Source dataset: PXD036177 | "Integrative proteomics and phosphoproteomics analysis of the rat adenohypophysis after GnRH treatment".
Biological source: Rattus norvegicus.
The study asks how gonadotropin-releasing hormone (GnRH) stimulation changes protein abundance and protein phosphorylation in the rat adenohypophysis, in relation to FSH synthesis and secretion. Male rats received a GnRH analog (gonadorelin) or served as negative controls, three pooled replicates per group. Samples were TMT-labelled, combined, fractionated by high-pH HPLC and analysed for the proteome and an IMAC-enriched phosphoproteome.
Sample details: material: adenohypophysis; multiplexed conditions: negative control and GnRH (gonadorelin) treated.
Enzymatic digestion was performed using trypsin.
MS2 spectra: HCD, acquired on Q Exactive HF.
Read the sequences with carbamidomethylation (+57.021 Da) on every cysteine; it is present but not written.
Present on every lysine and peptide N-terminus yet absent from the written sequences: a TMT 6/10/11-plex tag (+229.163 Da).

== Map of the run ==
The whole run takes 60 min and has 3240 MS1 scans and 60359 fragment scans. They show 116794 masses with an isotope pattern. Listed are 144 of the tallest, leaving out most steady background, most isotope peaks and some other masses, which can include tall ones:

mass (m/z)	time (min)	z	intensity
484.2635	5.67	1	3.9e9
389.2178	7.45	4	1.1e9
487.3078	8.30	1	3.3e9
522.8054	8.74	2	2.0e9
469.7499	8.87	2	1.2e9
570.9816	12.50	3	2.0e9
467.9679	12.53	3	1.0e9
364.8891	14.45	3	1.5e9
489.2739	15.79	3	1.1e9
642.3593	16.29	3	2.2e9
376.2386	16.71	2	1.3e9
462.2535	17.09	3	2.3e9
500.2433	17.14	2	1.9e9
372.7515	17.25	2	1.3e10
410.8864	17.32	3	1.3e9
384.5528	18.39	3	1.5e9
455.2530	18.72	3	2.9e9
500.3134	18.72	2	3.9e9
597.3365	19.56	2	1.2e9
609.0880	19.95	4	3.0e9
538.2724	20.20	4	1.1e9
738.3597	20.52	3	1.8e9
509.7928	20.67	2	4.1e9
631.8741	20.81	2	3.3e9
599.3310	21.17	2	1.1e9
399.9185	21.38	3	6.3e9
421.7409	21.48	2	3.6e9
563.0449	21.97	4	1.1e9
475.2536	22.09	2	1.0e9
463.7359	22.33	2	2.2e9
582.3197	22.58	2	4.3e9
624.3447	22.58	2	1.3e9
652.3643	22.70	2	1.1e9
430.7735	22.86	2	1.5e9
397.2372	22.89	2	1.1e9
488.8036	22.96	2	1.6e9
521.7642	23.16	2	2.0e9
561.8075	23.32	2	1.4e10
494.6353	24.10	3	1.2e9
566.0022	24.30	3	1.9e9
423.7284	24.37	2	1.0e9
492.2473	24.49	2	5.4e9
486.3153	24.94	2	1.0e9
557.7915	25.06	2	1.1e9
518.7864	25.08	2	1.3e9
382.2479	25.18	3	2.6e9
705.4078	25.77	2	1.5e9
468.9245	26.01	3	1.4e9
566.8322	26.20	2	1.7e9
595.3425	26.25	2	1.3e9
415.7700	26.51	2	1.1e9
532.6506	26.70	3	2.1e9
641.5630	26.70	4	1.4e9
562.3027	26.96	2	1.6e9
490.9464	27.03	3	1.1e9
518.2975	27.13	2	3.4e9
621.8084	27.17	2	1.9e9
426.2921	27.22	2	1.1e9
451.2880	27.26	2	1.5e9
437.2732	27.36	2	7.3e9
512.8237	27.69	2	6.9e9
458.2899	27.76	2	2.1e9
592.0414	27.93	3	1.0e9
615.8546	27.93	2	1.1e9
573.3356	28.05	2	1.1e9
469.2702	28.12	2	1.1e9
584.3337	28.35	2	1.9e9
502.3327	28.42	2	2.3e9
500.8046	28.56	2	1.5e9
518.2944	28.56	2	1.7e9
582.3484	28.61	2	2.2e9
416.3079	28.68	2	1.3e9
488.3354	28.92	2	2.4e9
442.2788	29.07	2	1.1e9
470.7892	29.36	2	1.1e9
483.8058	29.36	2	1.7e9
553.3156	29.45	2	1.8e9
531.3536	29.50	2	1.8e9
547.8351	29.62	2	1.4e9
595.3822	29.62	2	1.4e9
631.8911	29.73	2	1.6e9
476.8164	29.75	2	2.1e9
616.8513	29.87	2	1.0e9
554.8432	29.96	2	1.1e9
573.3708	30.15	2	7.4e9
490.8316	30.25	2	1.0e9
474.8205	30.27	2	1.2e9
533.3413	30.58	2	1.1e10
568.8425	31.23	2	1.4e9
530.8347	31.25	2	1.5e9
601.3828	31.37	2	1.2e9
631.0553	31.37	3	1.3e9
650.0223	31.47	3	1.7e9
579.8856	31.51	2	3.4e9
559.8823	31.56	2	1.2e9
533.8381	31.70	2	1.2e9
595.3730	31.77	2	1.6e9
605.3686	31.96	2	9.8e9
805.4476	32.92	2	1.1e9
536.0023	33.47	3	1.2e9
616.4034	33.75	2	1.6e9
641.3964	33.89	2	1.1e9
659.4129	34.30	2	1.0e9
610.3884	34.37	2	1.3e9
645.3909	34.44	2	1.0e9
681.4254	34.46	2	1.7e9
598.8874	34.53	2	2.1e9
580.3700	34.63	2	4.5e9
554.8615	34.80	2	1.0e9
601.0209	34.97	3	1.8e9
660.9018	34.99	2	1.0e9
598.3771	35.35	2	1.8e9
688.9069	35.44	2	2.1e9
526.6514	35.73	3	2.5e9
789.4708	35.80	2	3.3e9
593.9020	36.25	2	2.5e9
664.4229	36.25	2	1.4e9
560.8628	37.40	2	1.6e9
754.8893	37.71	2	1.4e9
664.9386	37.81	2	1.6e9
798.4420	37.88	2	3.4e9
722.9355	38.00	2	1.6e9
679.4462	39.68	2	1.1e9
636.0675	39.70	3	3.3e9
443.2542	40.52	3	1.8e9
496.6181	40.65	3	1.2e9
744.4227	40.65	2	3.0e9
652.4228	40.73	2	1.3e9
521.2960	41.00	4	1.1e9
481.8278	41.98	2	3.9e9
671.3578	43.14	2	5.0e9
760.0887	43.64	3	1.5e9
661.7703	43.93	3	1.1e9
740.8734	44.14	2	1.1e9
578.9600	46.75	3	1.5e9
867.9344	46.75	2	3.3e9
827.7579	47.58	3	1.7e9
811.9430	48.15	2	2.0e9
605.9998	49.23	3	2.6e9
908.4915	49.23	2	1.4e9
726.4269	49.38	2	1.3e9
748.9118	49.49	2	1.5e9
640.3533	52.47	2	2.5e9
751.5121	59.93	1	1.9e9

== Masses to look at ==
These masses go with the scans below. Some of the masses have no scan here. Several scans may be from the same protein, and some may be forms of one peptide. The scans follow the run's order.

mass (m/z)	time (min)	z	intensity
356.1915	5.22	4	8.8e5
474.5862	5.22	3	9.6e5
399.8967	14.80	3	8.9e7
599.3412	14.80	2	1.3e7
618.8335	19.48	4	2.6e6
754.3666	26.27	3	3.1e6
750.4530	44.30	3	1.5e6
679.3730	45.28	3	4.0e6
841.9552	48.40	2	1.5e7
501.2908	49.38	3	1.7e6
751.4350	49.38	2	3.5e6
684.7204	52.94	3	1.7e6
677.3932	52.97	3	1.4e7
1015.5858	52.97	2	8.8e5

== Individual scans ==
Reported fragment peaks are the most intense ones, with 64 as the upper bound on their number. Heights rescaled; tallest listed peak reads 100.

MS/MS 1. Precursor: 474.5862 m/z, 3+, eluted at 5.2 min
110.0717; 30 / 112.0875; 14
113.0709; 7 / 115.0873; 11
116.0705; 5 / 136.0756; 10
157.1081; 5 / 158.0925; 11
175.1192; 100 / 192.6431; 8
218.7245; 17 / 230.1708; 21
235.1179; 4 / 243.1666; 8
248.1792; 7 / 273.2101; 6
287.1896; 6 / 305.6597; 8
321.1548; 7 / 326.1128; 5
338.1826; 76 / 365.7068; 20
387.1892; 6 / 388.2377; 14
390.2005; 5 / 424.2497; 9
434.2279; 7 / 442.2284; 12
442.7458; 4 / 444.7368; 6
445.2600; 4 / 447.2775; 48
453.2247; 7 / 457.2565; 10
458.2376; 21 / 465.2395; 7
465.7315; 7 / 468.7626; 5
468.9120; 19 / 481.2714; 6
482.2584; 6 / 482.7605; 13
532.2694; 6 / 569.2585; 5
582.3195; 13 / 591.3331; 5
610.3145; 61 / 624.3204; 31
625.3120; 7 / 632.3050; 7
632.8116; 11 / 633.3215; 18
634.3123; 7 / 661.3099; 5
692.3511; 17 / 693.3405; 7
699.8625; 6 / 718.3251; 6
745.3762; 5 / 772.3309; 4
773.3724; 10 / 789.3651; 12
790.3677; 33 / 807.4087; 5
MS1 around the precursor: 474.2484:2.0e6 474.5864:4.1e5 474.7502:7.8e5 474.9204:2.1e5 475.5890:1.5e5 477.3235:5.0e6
What it could be:
  ESAGRPHPADR | 35%
  anything else | 65%
Assigned peaks:
110.0717 → imm(H)
112.0875 → imm(R-NH3)
157.1081 → y1-H2O
158.0925 → y1-NH3
175.1192 → y1
230.1708 → cleaved tag
365.7068 → b5(2+)
458.2376 → y4
468.9120 → precursor-NH3(3+)
482.7605 → b7(2+)
532.2694 → y10(2+)
624.3204 → b10(2+)
692.3511 → y6

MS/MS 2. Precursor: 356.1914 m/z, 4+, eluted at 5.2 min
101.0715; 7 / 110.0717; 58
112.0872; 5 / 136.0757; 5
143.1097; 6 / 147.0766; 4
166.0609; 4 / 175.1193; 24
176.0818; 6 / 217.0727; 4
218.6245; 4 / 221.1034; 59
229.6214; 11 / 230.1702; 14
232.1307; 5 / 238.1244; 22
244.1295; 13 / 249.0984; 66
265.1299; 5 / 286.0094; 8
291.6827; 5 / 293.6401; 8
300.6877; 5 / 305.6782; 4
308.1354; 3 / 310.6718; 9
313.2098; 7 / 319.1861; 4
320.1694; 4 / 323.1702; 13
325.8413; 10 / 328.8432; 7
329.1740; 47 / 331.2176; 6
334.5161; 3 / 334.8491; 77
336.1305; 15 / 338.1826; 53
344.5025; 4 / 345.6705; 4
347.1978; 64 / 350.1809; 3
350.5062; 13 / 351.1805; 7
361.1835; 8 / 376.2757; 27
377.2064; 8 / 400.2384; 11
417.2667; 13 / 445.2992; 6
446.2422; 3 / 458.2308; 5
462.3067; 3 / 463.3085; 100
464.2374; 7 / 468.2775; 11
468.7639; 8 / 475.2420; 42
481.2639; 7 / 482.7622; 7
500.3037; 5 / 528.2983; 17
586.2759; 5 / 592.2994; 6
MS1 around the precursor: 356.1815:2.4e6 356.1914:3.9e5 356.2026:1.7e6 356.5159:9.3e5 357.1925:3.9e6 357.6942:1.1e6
What it could be: unassigned

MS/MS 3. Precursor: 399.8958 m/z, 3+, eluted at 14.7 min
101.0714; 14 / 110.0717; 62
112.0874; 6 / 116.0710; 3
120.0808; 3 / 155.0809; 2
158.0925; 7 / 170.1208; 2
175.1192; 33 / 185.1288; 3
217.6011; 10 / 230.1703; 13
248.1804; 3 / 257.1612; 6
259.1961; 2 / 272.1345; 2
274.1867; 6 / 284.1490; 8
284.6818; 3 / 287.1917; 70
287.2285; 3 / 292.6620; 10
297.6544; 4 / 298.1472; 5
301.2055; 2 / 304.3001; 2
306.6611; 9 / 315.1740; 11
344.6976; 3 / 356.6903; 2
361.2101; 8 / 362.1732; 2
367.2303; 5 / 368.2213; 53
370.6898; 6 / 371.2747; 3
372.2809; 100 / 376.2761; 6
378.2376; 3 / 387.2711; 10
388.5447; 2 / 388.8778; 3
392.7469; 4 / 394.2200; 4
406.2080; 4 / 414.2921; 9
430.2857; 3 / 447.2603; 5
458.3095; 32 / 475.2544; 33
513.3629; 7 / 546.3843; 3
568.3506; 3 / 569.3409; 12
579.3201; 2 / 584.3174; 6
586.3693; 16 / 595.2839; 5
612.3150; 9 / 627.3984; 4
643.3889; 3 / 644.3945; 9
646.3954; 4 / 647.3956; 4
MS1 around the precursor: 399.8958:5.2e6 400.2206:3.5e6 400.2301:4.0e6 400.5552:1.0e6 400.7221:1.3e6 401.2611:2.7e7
What it could be:
  MNHQALVR | 99%
Assigned peaks:
101.0714 → imm(Q)
110.0717 → imm(H)
112.0874 → imm(R-NH3)
158.0925 → y1-NH3
175.1192 → y1
185.1288 → int AL
230.1703 → cleaved tag
257.1612 → y2-NH3
274.1867 → y2
297.6544 → b3-H2O(2+)
298.1472 → b3-NH3(2+)
306.6611 → b3(2+)
361.2101 → b1
362.1732 → b4-NH3(2+)
370.6898 → b4(2+)
387.2711 → y3
394.2200 → precursor-NH3(3+)
406.2080 → b5(2+)
447.2603 → a2
458.3095 → y4
475.2544 → b2
569.3409 → y5-NH3
584.3174 → a3
586.3693 → y5
595.2839 → b3-NH3
612.3150 → b3

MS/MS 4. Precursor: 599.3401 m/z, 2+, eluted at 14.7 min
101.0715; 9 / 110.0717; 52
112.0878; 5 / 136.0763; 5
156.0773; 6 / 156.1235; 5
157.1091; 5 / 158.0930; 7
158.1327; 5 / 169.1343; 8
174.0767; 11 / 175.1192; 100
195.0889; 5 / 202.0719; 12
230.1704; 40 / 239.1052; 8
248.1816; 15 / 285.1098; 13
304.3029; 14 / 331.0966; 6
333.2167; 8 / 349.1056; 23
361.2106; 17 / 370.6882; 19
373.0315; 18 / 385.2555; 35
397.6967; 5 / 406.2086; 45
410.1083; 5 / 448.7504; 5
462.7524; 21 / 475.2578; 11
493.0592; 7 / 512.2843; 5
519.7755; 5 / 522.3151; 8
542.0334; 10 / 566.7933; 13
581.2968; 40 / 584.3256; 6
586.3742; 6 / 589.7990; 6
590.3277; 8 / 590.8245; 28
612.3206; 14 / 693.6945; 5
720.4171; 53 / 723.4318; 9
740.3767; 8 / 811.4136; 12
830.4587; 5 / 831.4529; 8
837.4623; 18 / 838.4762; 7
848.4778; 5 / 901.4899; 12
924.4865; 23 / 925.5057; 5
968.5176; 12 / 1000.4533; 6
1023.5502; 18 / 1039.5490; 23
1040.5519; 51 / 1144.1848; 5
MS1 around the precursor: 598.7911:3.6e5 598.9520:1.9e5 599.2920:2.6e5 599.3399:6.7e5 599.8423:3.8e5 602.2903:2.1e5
The same neutral mass as scan 3, in a different charge state and at about the same time. Shared peaks include that scan's b1, b2, b3, b4(2+), b5(2+), y1 and y5.
What it could be:
  MNHQALVR | 99%
Assigned peaks:
101.0715 → imm(Q)
110.0717 → imm(H)
112.0878 → imm(R-NH3)
157.1091 → y1-H2O
158.0930 → y1-NH3
175.1192 → y1
230.1704 → cleaved tag
333.2167 → a1
361.2106 → b1
370.6882 → b4(2+)
397.6967 → b5-NH3(2+)
406.2086 → b5(2+)
462.7524 → b6(2+)
475.2578 → b2
512.2843 → b7(2+)
584.3256 → a3
586.3742 → y5
590.3277 → precursor-H2O(2+)
590.8245 → precursor-NH3(2+)
612.3206 → b3
723.4318 → y6
740.3767 → b4
811.4136 → b5
837.4623 → y7
924.4865 → b6
1023.5502 → b7

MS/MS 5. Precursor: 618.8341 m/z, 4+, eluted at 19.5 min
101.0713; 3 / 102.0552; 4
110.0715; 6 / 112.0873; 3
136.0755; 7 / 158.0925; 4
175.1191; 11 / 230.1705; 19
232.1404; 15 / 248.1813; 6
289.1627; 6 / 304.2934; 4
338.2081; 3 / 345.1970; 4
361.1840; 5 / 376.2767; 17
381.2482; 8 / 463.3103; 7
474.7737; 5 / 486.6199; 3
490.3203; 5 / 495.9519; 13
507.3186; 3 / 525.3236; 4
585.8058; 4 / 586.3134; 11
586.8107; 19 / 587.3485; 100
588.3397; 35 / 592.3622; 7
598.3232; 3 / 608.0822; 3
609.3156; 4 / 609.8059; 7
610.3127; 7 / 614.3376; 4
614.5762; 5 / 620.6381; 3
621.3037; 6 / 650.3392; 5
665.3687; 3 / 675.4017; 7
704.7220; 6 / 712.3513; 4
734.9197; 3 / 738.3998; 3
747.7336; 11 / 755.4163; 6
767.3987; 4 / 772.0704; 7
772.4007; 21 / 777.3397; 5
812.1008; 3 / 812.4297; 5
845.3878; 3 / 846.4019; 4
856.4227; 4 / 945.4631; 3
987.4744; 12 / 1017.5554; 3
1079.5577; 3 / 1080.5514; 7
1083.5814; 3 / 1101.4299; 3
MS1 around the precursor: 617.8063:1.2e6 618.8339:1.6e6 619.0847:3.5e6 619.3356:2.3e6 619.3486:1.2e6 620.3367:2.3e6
What it could be:
  SSKPEGEVGRPLGETEEGR | 90%
Assigned peaks:
102.0552 → imm(E)
112.0873 → imm(R-NH3)
158.0925 → y1-NH3
175.1191 → y1
230.1705 → cleaved tag
232.1404 → y2
361.1840 → y3
381.2482 → b3(2+)
495.9519 → b10(3+)
614.3376 → precursor-H2O(4+)
614.5762 → precursor-NH3(4+)
650.3392 → y12(2+)
665.3687 → b9(2+)
704.7220 → b16(3+)
734.9197 → b10-NH3(2+)
747.7336 → b17(3+)
777.3397 → y7
856.4227 → y16(2+)
987.4744 → y9

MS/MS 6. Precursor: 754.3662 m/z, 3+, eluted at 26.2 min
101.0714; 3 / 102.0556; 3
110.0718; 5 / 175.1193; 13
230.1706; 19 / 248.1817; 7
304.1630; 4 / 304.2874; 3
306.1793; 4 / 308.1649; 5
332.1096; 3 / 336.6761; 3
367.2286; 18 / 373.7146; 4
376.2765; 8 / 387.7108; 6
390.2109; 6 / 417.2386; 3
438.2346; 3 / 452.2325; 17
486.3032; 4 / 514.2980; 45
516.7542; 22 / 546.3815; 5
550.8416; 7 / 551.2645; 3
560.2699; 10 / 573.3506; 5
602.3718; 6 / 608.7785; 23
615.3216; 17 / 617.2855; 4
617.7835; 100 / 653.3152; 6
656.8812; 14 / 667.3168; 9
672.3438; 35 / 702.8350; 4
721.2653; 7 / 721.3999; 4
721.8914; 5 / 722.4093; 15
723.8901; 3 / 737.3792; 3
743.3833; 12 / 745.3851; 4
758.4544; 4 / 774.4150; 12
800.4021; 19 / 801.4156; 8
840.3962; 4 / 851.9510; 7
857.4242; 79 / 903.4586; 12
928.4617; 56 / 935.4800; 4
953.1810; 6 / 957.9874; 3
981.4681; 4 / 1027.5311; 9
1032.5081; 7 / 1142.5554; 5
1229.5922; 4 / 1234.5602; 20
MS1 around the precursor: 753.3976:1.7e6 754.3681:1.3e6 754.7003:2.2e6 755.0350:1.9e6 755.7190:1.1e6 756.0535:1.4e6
What it could be:
  HFPYEESDVAGGAGPQSQR | 99%
Assigned peaks:
101.0714 → imm(Q)
102.0556 → imm(E)
110.0718 → imm(H)
175.1193 → y1
230.1706 → cleaved tag
306.1793 → b3(2+)
308.1649 → y5(2+)
332.1096 → int ESD
336.6761 → y6(2+)
367.2286 → b1
387.7108 → b4(2+)
390.2109 → y3
452.2325 → b5(2+)
486.3032 → a2
514.2980 → b2
516.7542 → b6(2+)
551.2645 → b7-H2O(2+)
560.2699 → b7(2+)
608.7785 → b8-H2O(2+)
615.3216 → y5
617.7835 → b8(2+)
667.3168 → b9(2+)
672.3438 → y6
702.8350 → b10(2+)
721.2653 → int PYEESD
743.3833 → y7
774.4150 → b4
800.4021 → y8
840.3962 → y9-NH3
857.4242 → y9
903.4586 → b5
928.4617 → y10
1027.5311 → y11
1032.5081 → b6
1142.5554 → y12
1229.5922 → y13
1234.5602 → b8

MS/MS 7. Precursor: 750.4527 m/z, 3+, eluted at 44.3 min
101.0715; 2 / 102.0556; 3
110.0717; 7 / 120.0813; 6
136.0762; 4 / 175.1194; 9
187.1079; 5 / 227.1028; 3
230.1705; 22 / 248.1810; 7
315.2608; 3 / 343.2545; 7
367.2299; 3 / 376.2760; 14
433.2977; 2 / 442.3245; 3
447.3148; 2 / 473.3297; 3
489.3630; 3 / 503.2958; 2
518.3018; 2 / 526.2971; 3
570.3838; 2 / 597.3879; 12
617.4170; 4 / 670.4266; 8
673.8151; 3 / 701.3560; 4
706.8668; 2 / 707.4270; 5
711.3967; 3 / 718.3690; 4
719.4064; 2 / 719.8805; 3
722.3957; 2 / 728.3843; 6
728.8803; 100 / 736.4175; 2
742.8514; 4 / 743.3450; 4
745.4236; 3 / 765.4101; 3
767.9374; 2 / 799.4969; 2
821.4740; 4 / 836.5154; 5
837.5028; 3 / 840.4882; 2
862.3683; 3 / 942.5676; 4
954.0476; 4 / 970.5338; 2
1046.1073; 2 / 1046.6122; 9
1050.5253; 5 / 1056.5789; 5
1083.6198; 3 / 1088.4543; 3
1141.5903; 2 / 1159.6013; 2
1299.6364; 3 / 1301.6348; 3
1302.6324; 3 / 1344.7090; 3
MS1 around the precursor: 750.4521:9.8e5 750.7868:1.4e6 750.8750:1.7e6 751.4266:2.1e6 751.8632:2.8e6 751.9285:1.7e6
What it could be:
  IVQIEEDKPYSLK | 99%
Assigned peaks:
101.0715 → imm(Q)
102.0556 → imm(E)
136.0762 → imm(Y)
230.1705 → cleaved tag
315.2608 → a1
343.2545 → b1
376.2760 → y1
442.3245 → b2
489.3630 → y2
570.3838 → b3
597.3879 → y6(2+)
707.4270 → b8(2+)
836.5154 → y5
840.4882 → y10(2+)
954.0476 → y12(2+)
1056.5789 → b7

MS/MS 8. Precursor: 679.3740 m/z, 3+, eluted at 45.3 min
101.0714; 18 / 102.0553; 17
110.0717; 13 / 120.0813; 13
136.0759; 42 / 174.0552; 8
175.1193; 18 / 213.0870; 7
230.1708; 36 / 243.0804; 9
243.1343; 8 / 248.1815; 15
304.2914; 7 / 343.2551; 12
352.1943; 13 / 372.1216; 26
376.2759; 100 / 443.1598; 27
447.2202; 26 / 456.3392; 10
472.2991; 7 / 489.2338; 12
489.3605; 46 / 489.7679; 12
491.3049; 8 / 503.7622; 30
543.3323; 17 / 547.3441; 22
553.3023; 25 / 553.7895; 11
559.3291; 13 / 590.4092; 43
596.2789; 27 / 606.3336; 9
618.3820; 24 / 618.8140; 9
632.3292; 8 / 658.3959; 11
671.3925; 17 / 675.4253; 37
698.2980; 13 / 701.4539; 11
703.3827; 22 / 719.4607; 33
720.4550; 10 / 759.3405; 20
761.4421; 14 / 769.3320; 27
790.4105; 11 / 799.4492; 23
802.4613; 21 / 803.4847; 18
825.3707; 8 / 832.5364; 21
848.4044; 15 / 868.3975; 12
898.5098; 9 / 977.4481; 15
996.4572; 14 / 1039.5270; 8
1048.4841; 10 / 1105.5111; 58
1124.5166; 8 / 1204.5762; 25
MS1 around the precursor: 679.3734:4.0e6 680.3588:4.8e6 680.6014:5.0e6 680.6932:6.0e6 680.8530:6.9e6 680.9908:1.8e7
What it could be:
  LCESEEAGVIETIK | 98%
Assigned peaks:
102.0553 → imm(E)
230.1708 → cleaved tag
343.2551 → b1
376.2759 → y1
489.3605 → y2
590.4092 → y3
632.3292 → b3
832.5364 → y5
848.4044 → b5
977.4481 → b6
1048.4841 → b7
1105.5111 → b8
1204.5762 → b9

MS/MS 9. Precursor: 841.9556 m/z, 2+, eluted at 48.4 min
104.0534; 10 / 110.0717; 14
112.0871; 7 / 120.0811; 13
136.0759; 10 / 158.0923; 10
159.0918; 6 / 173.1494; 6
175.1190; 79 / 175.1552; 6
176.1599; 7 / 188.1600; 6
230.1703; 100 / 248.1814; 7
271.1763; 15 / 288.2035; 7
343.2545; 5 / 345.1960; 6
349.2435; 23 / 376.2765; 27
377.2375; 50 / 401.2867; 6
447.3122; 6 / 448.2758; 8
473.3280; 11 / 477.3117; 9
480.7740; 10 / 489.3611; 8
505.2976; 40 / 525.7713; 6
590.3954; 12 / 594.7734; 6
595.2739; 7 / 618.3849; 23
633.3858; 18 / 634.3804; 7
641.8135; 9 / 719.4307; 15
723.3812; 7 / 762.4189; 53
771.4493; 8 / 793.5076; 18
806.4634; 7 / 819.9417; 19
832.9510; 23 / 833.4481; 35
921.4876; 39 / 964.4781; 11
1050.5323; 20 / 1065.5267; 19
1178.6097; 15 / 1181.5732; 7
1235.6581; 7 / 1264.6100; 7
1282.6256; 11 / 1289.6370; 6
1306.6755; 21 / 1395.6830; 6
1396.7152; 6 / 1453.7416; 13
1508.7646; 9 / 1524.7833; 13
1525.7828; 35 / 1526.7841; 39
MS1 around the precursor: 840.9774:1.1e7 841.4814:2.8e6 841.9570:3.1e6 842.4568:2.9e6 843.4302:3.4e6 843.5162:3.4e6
What it could be:
  FQLTSDEMTLLR | 99%
Assigned peaks:
104.0534 → imm(M)
112.0871 → imm(R-NH3)
120.0811 → imm(F)
158.0923 → y1-NH3
175.1190 → y1
230.1703 → cleaved tag
271.1763 → y2-NH3
288.2035 → y2
349.2435 → a1
377.2375 → b1
401.2867 → y3
505.2976 → b2
618.3849 → b3
719.4307 → b4
762.4189 → y6
806.4634 → b5
832.9510 → precursor-H2O(2+)
833.4481 → precursor-NH3(2+)
921.4876 → b6
964.4781 → y8
1050.5323 → b7
1065.5267 → y9
1178.6097 → y10
1181.5732 → b8
1264.6100 → b9-H2O
1282.6256 → b9
1289.6370 → y11-NH3
1306.6755 → y11

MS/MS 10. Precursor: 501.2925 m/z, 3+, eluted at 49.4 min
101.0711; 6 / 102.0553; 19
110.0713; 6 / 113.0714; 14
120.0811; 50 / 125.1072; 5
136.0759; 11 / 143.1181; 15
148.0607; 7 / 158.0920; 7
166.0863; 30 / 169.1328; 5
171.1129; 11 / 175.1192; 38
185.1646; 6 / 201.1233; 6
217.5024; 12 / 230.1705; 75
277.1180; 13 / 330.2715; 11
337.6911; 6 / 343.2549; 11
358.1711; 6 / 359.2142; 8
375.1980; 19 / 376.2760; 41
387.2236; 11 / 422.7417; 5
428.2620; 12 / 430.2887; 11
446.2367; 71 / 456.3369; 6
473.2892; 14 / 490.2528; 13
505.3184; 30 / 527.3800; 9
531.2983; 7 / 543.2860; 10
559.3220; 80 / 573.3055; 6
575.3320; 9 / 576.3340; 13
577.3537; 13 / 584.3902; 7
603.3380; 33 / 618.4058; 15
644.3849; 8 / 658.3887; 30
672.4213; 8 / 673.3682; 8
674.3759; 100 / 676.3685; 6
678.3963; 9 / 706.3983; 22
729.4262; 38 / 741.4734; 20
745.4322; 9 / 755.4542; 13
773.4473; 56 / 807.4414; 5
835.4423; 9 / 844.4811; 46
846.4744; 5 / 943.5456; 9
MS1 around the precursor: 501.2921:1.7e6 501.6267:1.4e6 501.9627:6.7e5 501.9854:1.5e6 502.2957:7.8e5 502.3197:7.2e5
What it could be:
  EMLAVAVLAAER | 99%
Assigned peaks:
102.0553 → imm(E)
143.1181 → int AV-CO
158.0920 → y1-NH3
171.1129 → int AV
175.1192 → y1
230.1705 → cleaved tag
358.1711 → y3-NH3
359.2142 → b1
375.1980 → y3
446.2367 → y4
490.2528 → b2
559.3220 → y5
603.3380 → b3
658.3887 → y6
674.3759 → b4
729.4262 → y7
773.4473 → b5
844.4811 → b6
943.5456 → b7

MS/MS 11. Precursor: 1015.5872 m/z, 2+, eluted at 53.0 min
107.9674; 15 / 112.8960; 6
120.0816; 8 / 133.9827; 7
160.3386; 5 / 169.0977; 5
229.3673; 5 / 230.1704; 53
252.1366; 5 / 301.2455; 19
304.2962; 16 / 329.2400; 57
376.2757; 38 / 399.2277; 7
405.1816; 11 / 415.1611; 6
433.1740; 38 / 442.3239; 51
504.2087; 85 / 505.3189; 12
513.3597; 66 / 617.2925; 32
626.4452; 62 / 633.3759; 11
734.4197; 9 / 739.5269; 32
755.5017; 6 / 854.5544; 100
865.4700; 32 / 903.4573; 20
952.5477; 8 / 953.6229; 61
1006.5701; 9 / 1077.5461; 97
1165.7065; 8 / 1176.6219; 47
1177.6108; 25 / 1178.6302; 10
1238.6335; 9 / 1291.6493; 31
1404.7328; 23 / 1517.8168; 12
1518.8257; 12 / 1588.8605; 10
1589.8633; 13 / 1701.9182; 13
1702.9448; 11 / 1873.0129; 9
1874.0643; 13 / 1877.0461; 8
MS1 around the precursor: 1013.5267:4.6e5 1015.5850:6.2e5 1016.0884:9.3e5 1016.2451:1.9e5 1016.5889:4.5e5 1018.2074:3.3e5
What it could be:
  VLALLDVPDMTQEK | 99%
Assigned peaks:
230.1704 → cleaved tag
301.2455 → a1
329.2400 → b1
376.2757 → y1
442.3239 → b2
505.3189 → y2
513.3597 → b3
626.4452 → b4
633.3759 → y3
734.4197 → y4
739.5269 → b5
854.5544 → b6
865.4700 → y5
953.6229 → b7
1006.5701 → precursor-H2O(2+)
1077.5461 → y7
1165.7065 → b9
1176.6219 → y8
1291.6493 → y9
1404.7328 → y10
1517.8168 → y11
1518.8257 → y11 isotope
1588.8605 → y12
1589.8633 → y12 isotope
1701.9182 → y13

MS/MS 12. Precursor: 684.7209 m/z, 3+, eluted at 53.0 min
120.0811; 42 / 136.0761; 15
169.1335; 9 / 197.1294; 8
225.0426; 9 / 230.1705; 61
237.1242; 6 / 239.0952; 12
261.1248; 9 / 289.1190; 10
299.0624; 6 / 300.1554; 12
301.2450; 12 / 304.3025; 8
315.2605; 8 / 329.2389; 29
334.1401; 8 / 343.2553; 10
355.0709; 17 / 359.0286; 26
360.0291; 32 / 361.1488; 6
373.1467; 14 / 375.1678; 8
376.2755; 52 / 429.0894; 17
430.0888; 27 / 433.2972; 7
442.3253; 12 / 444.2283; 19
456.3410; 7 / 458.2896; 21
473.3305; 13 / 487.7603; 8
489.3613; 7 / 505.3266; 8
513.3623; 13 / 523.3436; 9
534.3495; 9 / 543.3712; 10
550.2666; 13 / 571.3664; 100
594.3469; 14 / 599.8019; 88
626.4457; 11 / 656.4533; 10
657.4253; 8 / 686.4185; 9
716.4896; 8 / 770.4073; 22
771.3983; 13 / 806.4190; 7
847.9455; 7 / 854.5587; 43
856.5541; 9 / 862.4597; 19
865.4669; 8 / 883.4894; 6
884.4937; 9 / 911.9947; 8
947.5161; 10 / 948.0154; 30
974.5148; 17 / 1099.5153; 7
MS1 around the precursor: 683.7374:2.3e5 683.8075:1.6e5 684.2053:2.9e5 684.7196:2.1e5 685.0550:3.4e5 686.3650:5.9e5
Compared with scan 11, this peptide measures about 21.98 Da heavier. The peaks in common include scan 11's b1, b2, b3, b4, b6, y1, y2 and y5. Shifted by that mass: that scan's y7 to 1099.5153.
What it could be:
  VLALLDVPDMTQEK with a sodium ion in place of a proton (+21.982 Da) (unlocalised) | 90%
Assigned peaks:
230.1705 → cleaved tag
301.2450 → a1
329.2389 → b1
334.1401 → int VPD(+21.98)
376.2755 → y1
442.3253 → b2
505.3266 → y2
513.3623 → b3
550.2666 → y7(2+)
599.8019 → y8(2+)
626.4457 → b4
770.4073 → y11(2+)
854.5587 → b6
862.4597 → y13(2+)
865.4669 → y5
1099.5153 → y7

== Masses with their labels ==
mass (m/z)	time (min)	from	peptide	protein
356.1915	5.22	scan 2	unlabelled	-
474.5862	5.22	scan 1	ESAGRPHPADR (only a guess)	Sipa1l3, if the peptide is right
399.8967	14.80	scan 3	MNHQALVR	Bpnt2
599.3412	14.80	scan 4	MNHQALVR	Bpnt2
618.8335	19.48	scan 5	SSKPEGEVGRPLGETEEGR	Sipa1l3
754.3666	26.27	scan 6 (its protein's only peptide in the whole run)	HFPYEESDVAGGAGPQSQR	Sbf2 (rests on one peptide)
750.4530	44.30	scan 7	IVQIEEDKPYSLK	Zfp292
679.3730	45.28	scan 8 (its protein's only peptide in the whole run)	LCESEEAGVIETIK	Ttc39c (rests on one peptide)
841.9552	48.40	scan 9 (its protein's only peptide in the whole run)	FQLTSDEMTLLR	Cog6 (rests on one peptide)
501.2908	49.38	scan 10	EMLAVAVLAAER	Bpnt2
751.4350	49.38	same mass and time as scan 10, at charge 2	EMLAVAVLAAER	Bpnt2
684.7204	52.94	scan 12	VLALLDVPDMTQEK + a sodium ion in place of a proton (+21.982 Da) (site open)	Bpnt2
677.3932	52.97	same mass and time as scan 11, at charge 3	VLALLDVPDMTQEK	Bpnt2
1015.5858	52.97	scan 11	VLALLDVPDMTQEK	Bpnt2

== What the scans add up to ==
- Scans 3, 4, 10, 11 and 12: 3 peptides of Golgi-resident adenosine 3',5'-bisphosphate 3'-phosphatase (Bpnt2, D4AD37). These scans cover residues 63-74, 271-284 and 339-346 of its 356 residues.